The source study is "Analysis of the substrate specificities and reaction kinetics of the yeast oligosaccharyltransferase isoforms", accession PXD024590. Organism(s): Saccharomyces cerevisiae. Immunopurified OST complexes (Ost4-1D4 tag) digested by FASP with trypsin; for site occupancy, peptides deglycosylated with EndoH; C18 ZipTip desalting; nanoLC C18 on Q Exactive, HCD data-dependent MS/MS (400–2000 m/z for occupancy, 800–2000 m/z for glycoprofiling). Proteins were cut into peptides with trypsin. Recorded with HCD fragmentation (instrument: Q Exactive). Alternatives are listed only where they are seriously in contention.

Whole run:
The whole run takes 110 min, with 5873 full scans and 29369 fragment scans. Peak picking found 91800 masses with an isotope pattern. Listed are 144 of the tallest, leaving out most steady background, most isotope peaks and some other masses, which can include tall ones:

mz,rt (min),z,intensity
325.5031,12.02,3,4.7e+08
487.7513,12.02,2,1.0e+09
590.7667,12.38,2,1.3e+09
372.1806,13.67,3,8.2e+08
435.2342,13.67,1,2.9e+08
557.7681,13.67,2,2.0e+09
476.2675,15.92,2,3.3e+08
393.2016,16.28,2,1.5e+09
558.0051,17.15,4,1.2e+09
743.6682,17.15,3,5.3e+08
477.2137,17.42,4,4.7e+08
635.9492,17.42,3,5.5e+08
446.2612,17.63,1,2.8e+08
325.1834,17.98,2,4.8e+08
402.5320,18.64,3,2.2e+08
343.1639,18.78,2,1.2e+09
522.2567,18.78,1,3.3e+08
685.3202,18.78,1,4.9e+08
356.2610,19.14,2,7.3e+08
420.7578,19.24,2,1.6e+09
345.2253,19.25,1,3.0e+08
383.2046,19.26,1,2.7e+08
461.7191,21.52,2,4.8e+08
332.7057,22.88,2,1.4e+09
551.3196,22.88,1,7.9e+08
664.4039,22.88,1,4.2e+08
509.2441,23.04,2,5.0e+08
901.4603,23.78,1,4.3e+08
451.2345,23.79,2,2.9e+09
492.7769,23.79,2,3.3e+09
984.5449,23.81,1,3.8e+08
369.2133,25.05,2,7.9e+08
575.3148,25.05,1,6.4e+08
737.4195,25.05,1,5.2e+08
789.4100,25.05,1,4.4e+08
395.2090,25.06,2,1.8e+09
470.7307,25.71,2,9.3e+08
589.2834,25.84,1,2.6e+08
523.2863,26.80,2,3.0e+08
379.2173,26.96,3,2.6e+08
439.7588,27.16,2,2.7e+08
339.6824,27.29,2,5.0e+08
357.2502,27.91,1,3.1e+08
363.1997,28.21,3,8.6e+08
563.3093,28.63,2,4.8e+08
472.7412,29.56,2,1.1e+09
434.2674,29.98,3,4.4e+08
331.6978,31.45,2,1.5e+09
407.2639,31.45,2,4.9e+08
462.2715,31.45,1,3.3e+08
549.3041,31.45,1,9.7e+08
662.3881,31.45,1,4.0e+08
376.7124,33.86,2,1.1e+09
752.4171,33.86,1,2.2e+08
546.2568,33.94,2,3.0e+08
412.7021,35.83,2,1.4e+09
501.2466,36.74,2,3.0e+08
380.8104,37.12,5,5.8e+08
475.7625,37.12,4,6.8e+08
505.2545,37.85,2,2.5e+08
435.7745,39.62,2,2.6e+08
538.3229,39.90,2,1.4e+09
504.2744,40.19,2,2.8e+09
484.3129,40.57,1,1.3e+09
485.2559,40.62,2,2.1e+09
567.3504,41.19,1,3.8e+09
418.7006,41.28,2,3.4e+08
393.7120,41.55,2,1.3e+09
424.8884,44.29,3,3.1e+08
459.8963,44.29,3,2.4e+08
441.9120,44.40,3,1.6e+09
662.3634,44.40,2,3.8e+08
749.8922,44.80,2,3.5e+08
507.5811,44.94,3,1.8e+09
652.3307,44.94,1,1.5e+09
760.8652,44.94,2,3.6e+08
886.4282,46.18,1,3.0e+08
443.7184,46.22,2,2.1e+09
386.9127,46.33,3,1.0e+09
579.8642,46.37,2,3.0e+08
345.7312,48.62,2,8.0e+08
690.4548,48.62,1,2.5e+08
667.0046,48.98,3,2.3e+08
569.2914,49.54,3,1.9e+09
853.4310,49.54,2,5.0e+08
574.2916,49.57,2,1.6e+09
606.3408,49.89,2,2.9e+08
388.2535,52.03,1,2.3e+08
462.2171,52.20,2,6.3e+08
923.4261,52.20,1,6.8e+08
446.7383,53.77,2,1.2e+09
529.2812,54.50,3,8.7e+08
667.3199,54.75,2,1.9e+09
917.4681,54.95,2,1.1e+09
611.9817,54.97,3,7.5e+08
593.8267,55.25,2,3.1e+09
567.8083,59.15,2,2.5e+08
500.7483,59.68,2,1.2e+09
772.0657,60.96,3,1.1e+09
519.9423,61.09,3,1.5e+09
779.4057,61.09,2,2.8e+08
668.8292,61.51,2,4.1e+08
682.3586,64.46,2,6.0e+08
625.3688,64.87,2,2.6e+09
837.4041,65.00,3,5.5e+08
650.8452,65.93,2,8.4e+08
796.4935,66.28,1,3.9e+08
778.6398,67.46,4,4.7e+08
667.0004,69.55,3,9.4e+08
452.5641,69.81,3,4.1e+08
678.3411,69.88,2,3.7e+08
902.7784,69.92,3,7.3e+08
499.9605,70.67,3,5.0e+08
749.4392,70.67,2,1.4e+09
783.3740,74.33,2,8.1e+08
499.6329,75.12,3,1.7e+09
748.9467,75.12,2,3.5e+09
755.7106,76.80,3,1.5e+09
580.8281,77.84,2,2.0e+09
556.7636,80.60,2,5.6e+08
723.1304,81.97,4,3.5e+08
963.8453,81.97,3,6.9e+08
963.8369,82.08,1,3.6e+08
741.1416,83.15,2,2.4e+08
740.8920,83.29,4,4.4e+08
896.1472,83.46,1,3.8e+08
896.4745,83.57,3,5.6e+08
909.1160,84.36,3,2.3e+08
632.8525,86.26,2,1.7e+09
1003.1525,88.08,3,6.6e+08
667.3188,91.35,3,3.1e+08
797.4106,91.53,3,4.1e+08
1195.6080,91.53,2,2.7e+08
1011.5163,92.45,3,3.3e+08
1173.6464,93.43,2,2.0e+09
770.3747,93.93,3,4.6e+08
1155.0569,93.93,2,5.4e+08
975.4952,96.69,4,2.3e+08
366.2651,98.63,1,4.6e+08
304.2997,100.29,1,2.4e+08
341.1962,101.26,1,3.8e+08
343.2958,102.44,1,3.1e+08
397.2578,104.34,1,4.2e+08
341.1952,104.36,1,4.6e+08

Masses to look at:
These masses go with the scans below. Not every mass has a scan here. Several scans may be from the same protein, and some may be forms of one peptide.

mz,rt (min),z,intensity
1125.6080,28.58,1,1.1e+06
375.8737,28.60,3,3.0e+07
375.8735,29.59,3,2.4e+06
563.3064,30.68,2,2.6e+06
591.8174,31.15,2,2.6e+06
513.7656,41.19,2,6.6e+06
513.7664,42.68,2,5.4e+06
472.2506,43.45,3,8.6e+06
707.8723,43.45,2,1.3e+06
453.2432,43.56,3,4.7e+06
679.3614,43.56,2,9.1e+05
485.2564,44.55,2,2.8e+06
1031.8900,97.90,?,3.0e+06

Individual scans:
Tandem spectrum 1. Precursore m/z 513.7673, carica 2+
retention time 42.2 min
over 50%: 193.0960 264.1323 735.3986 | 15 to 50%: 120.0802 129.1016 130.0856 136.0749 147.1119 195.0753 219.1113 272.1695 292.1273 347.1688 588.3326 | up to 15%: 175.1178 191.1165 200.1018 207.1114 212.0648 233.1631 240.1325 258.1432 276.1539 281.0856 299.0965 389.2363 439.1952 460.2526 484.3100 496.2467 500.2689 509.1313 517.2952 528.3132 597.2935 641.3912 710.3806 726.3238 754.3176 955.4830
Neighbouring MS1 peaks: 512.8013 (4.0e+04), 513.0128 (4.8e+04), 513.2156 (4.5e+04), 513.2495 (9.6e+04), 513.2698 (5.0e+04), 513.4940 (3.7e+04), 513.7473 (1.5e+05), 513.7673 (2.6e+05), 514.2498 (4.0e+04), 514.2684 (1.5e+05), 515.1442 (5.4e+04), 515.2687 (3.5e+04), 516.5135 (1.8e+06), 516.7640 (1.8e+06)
Peptide call: [+57.0215]-AYFAQIEK (confidence 55%)
Peaks accounted for:
120.0802 → imm F
129.1016 → y_1-H2O
130.0856 → y_1-NH3
136.0749 → imm Y
147.1119 → y_1
191.1165 → FA-CO internal
200.1018 → AQ internal
219.1113 → FA internal
258.1432 → y_2-H2O
264.1323 → a_2
276.1539 → y_2
292.1273 → b_2
347.1688 → FAQ internal
389.2363 → y_3
439.1952 → b_3
460.2526 → FAQI internal
500.2689 → y_4-NH3
517.2952 → y_4
588.3326 → y_5
735.3986 → y_6

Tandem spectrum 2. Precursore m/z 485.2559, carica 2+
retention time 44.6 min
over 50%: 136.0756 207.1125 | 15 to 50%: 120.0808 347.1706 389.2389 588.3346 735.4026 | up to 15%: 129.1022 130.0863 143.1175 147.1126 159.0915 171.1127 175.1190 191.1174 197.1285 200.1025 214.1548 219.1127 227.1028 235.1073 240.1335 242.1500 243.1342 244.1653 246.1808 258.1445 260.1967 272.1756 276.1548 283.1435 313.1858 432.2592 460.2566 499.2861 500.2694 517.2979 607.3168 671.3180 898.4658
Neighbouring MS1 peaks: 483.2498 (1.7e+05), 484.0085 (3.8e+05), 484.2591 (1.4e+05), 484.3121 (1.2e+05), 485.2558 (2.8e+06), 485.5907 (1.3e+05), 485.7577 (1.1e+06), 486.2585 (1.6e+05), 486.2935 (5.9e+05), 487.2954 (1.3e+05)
Peptide call: AYFAQIEK (confidence 99%)
Peaks accounted for:
120.0808 → imm F
129.1022 → y_1-H2O
130.0863 → y_1-NH3
136.0756 → imm Y
147.1126 → y_1
191.1174 → FA-CO internal
200.1025 → AQ internal
207.1125 → a_2
214.1548 → QI-CO internal
219.1127 → FA internal
235.1073 → b_2
242.1500 → QI internal
243.1342 → IE internal
258.1445 → y_2-H2O
276.1548 → y_2
313.1858 → AQI internal
347.1706 → FAQ internal
389.2389 → y_3
460.2566 → FAQI internal
499.2861 → y_4-H2O
500.2694 → y_4-NH3
517.2979 → y_4
588.3346 → y_5
735.4026 → y_6
898.4658 → y_7

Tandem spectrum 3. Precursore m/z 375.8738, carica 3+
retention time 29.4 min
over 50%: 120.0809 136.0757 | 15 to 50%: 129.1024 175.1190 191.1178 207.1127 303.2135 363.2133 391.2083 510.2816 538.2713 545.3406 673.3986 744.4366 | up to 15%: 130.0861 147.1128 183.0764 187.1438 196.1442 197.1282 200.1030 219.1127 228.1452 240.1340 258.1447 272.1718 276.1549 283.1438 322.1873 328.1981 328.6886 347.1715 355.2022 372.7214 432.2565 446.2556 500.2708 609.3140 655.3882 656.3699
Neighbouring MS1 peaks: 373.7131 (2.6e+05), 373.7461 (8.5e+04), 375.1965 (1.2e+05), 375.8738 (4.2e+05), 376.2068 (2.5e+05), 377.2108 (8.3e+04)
Peptide call: unidentified

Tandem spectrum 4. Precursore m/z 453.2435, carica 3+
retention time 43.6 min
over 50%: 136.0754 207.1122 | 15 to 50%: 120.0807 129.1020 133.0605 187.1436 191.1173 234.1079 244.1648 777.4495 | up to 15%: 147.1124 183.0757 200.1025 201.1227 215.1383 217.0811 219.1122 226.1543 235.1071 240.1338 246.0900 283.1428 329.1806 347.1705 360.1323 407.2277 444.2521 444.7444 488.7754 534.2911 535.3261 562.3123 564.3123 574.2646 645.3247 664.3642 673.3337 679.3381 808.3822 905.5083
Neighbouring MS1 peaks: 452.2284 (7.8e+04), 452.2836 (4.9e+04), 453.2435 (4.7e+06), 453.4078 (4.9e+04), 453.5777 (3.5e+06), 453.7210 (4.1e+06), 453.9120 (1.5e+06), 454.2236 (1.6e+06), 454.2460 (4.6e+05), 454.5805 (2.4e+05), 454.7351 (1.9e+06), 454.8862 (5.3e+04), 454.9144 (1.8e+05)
Relative to scan 2, this peptide measures about 388.21 Da heavier. The peaks in common include scan 2's b_2 and y_1. Moved by the same mass: scan 2's y_2 to 664.3642 (y_5 here), y_3 to 777.4495 (y_6 here), y_4 to 905.5083 (y_7 here).
Peptide call: AYFAQIEKYPK (confidence 99%)
Peaks accounted for:
120.0807 → imm F
129.1020 → y_1-H2O
136.0754 → imm Y
147.1124 → y_1
191.1173 → FA-CO internal
200.1025 → AQ internal
207.1122 → a_2
219.1122 → FA internal
226.1543 → y_2-H2O
235.1071 → b_2
244.1648 → y_2
347.1705 → FAQ internal
407.2277 → y_3
444.2521 → y_7-H2O 2+
444.7444 → y_7-NH3 2+
488.7754 → y_8 2+
534.2911 → IEKY internal
535.3261 → y_4
562.3123 → y_9 2+
664.3642 → y_5
777.4495 → y_6
905.5083 → y_7

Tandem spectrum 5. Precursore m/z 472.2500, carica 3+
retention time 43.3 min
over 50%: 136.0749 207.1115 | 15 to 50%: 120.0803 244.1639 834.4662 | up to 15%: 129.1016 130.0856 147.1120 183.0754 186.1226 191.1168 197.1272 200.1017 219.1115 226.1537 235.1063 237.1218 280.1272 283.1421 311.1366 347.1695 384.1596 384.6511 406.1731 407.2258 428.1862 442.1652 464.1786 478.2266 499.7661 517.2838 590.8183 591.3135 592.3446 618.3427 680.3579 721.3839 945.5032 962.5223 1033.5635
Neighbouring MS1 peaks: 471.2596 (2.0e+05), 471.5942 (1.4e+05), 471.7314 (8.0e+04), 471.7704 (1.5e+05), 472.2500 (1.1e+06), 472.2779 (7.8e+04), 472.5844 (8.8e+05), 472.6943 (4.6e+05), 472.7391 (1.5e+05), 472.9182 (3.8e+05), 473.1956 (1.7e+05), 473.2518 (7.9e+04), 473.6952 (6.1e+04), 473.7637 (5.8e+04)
Relative to scan 4, the neutral mass is about 57.02 Da heavier. Recurring here: scan 4's b_2, y_1, y_2 and y_3. Shifted by that mass, divided by the ion's charge: that scan's y_4 to 592.3446, y_5 to 721.3839, y_6 to 834.4662, y_7 to 962.5223, y_8 2+ to 517.2838.
Peptide call: AYFAQIEK[+57.0215]YPK (confidence 75%)
Peaks accounted for:
120.0803 → imm F
129.1016 → y_1-H2O
130.0856 → y_1-NH3
136.0749 → imm Y
147.1120 → y_1
191.1168 → FA-CO internal
200.1017 → AQ internal
207.1115 → a_2
219.1115 → FA internal
226.1537 → y_2-H2O
235.1063 → b_2
244.1639 → y_2
283.1421 → YF-CO internal
311.1366 → YF internal
347.1695 → FAQ internal
407.2258 → y_3
478.2266 → EK[+57.0215]Y internal
517.2838 → y_8 2+
590.8183 → y_9 2+
591.3135 → IEK[+57.0215]Y internal
592.3446 → y_4
721.3839 → y_5
834.4662 → y_6
945.5032 → y_7-NH3
962.5223 → y_7
1033.5635 → y_8

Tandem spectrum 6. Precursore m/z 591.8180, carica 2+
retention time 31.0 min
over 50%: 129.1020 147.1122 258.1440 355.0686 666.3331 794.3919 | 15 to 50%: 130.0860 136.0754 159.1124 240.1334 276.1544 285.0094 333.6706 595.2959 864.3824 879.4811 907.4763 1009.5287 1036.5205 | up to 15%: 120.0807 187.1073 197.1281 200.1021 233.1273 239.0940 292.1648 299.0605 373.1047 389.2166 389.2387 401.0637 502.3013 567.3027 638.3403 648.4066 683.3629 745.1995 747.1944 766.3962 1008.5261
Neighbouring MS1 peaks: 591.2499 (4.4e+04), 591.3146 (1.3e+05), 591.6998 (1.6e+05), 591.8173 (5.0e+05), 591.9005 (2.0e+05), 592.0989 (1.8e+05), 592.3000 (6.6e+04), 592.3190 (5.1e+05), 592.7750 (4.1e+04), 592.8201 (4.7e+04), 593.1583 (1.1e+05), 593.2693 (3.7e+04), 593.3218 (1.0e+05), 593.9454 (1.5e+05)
Relative to scan 2, the neutral mass is about 213.12 Da heavier. Recurring here: that scan's y_1, y_2 and y_3.
Peptide call: [+57.0215]-RAYFAQIEK (confidence 60%)
Peaks accounted for:
120.0807 → imm F
129.1020 → y_1-H2O
130.0860 → y_1-NH3
136.0754 → imm Y
147.1122 → y_1
200.1021 → AQ internal
258.1440 → y_2-H2O
276.1544 → y_2
333.6706 → b_5 2+
389.2387 → y_3
567.3027 → a_4
595.2959 → b_4
638.3403 → a_5
666.3331 → b_5
766.3962 → a_6
794.3919 → b_6
879.4811 → a_7
907.4763 → b_7
1008.5261 → a_8
1009.5287 → a_8 13C
1036.5205 → b_8

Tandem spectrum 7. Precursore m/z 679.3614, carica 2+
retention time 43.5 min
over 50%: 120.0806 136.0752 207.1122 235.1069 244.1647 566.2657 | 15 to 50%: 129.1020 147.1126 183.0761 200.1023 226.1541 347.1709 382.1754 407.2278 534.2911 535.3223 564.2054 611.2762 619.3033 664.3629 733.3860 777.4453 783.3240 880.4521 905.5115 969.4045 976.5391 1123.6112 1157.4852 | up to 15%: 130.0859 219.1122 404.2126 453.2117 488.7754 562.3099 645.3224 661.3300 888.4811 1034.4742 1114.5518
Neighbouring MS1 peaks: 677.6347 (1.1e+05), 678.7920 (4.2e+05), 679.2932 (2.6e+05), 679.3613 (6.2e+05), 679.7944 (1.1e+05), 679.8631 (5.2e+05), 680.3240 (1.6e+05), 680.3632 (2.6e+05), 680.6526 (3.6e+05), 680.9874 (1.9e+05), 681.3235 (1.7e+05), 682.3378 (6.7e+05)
Same neutral mass as scan 4, at another charge and at about the same time. Shared peaks include that scan's y_2, y_3, y_4, y_5, y_6, y_7, y_8 2+ and y_9 2+.
Peptide call: AYFAQIEKYPK (confidence 99%)
Peaks accounted for:
120.0806 → imm F
129.1020 → y_1-H2O
130.0859 → y_1-NH3
136.0752 → imm Y
147.1126 → y_1
200.1023 → AQ internal
207.1122 → a_2
219.1122 → FA internal
226.1541 → y_2-H2O
235.1069 → b_2
244.1647 → y_2
347.1709 → FAQ internal
382.1754 → b_3
407.2278 → y_3
453.2117 → b_4
488.7754 → y_8 2+
534.2911 → IEKY internal
535.3223 → y_4
562.3099 → y_9 2+
664.3629 → y_5
777.4453 → y_6
888.4811 → y_7-NH3
905.5115 → y_7
976.5391 → y_8
1114.5518 → b_9
1123.6112 → y_9

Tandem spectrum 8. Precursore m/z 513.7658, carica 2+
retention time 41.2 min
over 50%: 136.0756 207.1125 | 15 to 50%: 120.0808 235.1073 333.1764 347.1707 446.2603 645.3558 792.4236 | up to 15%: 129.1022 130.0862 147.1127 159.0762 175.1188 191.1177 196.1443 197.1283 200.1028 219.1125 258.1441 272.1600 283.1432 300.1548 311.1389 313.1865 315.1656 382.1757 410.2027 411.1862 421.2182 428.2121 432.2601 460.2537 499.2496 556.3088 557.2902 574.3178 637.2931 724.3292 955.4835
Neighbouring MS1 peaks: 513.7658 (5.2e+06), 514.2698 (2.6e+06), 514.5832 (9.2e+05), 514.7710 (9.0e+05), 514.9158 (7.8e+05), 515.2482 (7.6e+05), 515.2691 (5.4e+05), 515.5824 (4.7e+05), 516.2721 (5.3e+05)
Relative to scan 2, this peptide measures about 57.02 Da heavier. Recurring here: scan 2's b_2 and y_1. Moved by the same mass: that scan's y_2 to 333.1764, y_3 to 446.2603, y_4 to 574.3178, y_5 to 645.3558, y_6 to 792.4236.
Peptide call: AYFAQIE[+57.0215]K (confidence 90%)
Peaks accounted for:
120.0808 → imm F
129.1022 → y_1-H2O
130.0862 → y_1-NH3
136.0756 → imm Y
147.1127 → y_1
191.1177 → FA-CO internal
200.1028 → AQ internal
207.1125 → a_2
219.1125 → FA internal
235.1073 → b_2
272.1600 → IE[+57.0215]-CO internal
283.1432 → YF-CO internal
300.1548 → IE[+57.0215] internal
311.1389 → YF internal
313.1865 → AQI internal
315.1656 → y_2-H2O
333.1764 → y_2
347.1707 → FAQ internal
382.1757 → b_3
410.2027 → QIE[+57.0215]-H2O internal
428.2121 → QIE[+57.0215] internal
446.2603 → y_3
460.2537 → FAQI internal
499.2496 → AQIE[+57.0215] internal
556.3088 → y_4-H2O
557.2902 → y_4-NH3
574.3178 → y_4
645.3558 → y_5
792.4236 → y_6
955.4835 → y_7

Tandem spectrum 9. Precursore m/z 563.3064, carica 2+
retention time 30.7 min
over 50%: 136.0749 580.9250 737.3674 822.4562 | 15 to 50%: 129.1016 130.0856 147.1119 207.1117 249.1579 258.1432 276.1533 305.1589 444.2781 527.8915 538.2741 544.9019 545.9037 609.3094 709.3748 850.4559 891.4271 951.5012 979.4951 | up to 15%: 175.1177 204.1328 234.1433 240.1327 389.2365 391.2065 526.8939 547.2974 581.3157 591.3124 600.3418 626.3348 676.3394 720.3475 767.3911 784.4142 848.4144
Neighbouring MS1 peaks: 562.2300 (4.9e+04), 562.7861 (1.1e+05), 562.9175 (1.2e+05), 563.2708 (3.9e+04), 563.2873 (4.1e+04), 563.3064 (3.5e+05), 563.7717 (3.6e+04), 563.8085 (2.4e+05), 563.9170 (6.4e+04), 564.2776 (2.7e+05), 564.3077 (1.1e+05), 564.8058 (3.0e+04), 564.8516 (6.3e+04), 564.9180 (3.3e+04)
Relative to scan 2, the neutral mass is about 156.10 Da heavier. Shared peaks include that scan's y_1, y_2 and y_3. Shifted by that mass: that scan's b_2 to 391.2065 (b_3 here).
Peptide call: RAYFAQIEK (confidence 99%)
Peaks accounted for:
129.1016 → y_1-H2O
130.0856 → y_1-NH3
136.0749 → imm Y
147.1119 → y_1
258.1432 → y_2-H2O
276.1533 → y_2
305.1589 → b_5 2+
389.2365 → y_3
391.2065 → b_3
538.2741 → b_4
581.3157 → a_5
609.3094 → b_5
709.3748 → a_6
720.3475 → b_6-NH3
737.3674 → b_6
822.4562 → a_7
850.4559 → b_7
951.5012 → a_8
979.4951 → b_8

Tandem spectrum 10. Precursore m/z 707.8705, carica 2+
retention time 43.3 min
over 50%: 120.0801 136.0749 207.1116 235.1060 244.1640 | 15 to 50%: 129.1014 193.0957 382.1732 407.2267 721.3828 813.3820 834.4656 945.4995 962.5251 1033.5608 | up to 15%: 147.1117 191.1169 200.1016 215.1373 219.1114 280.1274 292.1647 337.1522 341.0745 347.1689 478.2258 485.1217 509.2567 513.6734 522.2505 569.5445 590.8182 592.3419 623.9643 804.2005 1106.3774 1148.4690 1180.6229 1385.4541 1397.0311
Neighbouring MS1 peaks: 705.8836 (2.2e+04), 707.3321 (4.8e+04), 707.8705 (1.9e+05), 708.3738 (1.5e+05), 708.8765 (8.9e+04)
Against scan 4, this peptide measures about 57.02 Da heavier. Recurring here: that scan's b_2, y_1, y_2 and y_3. Moved by the same mass, divided by the ion's charge: scan 4's y_4 to 592.3419, y_5 to 721.3828, y_6 to 834.4656, y_7 to 962.5251, y_9 2+ to 590.8182.
Peptide call: AYFAQIEK[+57.0215]YPK (confidence 75%)
Peaks accounted for:
120.0801 → imm F
129.1014 → y_1-H2O
136.0749 → imm Y
147.1117 → y_1
191.1169 → FA-CO internal
200.1016 → AQ internal
207.1116 → a_2
219.1114 → FA internal
235.1060 → b_2
244.1640 → y_2
347.1689 → FAQ internal
382.1732 → b_3
407.2267 → y_3
478.2258 → EK[+57.0215]Y internal
590.8182 → y_9 2+
592.3419 → y_4
721.3828 → y_5
834.4656 → y_6
945.4995 → y_7-NH3
962.5251 → y_7
1033.5608 → y_8
1180.6229 → y_9

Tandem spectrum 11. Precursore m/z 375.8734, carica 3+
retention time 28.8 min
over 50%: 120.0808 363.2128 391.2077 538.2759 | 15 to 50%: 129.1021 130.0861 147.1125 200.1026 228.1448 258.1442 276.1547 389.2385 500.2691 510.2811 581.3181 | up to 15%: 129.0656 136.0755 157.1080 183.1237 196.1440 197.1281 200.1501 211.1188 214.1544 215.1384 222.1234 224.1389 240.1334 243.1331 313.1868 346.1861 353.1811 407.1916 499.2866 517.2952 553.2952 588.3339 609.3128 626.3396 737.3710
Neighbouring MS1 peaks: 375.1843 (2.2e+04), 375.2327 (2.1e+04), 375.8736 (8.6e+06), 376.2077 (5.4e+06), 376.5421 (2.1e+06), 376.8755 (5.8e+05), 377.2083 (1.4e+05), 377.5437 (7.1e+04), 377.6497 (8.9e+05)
The same neutral mass as scan 9, in a different charge state, but 2 min earlier. Recurring here: scan 9's b_3, b_4, b_5, b_6, y_1, y_2 and y_3.
Peptide call: RAYFAQIEK (confidence 99%)
Peaks accounted for:
120.0808 → imm F
129.1021 → y_1-H2O
130.0861 → y_1-NH3
136.0755 → imm Y
147.1125 → y_1
200.1026 → AQ internal
200.1501 → a_2
211.1188 → b_2-NH3
215.1384 → IE-CO internal
228.1448 → b_2
243.1331 → IE internal
258.1442 → y_2-H2O
276.1547 → y_2
313.1868 → AQI internal
363.2128 → a_3
389.2385 → y_3
391.2077 → b_3
499.2866 → y_4-H2O
500.2691 → y_4-NH3
510.2811 → a_4
517.2952 → y_4
538.2759 → b_4
581.3181 → a_5
588.3339 → y_5
609.3128 → b_5
737.3710 → b_6

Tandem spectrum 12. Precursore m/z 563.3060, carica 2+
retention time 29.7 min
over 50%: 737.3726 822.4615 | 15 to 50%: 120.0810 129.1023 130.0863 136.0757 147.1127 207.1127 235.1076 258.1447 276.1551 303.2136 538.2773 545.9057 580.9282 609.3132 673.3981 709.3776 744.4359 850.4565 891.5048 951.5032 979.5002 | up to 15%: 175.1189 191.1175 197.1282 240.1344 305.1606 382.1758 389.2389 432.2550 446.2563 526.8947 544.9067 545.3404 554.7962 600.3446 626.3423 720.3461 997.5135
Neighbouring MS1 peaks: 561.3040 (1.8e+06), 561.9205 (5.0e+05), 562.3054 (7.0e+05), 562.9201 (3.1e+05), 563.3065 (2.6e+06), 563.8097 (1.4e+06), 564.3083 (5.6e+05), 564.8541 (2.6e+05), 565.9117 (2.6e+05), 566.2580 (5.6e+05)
Same precursor as scan 9. Shared peaks include that scan's b_5, b_5 2+, b_6, b_7, b_8, y_1, y_2 and y_3.
Peptide call: RAYFAQIEK (confidence 99%)
Peaks accounted for:
120.0810 → imm F
129.1023 → y_1-H2O
130.0863 → y_1-NH3
136.0757 → imm Y
147.1127 → y_1
207.1127 → AY-CO internal
235.1076 → AY internal
258.1447 → y_2-H2O
276.1551 → y_2
305.1606 → b_5 2+
382.1758 → AYF internal
389.2389 → y_3
538.2773 → b_4
554.7962 → parent-NH3 2+
609.3132 → b_5
709.3776 → a_6
720.3461 → b_6-NH3
737.3726 → b_6
822.4615 → a_7
850.4565 → b_7
951.5032 → a_8
979.5002 → b_8

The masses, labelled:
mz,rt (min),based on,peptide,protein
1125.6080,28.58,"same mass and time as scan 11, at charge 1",RAYFAQIEK,OST2
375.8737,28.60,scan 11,RAYFAQIEK,OST2
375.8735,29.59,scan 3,unknown,-
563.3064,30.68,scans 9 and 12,RAYFAQIEK,OST2
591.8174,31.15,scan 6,[+57.0215]-RAYFAQIEK (uncertain),"OST2, if the peptide is right"
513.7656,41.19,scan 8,AYFAQIE[+57.0215]K,OST2
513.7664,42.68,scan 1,[+57.0215]-AYFAQIEK (uncertain),"OST2, if the peptide is right"
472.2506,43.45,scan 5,AYFAQIEK[+57.0215]YPK (uncertain),"OST2, if the peptide is right"
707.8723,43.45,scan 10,AYFAQIEK[+57.0215]YPK (uncertain),"OST2, if the peptide is right"
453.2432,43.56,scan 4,AYFAQIEKYPK,OST2
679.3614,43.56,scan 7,AYFAQIEKYPK,OST2
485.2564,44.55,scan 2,AYFAQIEK,OST2
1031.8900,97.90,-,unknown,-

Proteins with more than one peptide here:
- Scans 2, 4, 7, 8, 9, 11 and 12: 3 peptides of Dolichyl-diphosphooligosaccharide--protein glycosyltransferase subunit OST2 (OST2, P46964). These scans cover residues 32-43 of its 130 residues. Scans 1, 5, 6 and 10 may belong here too.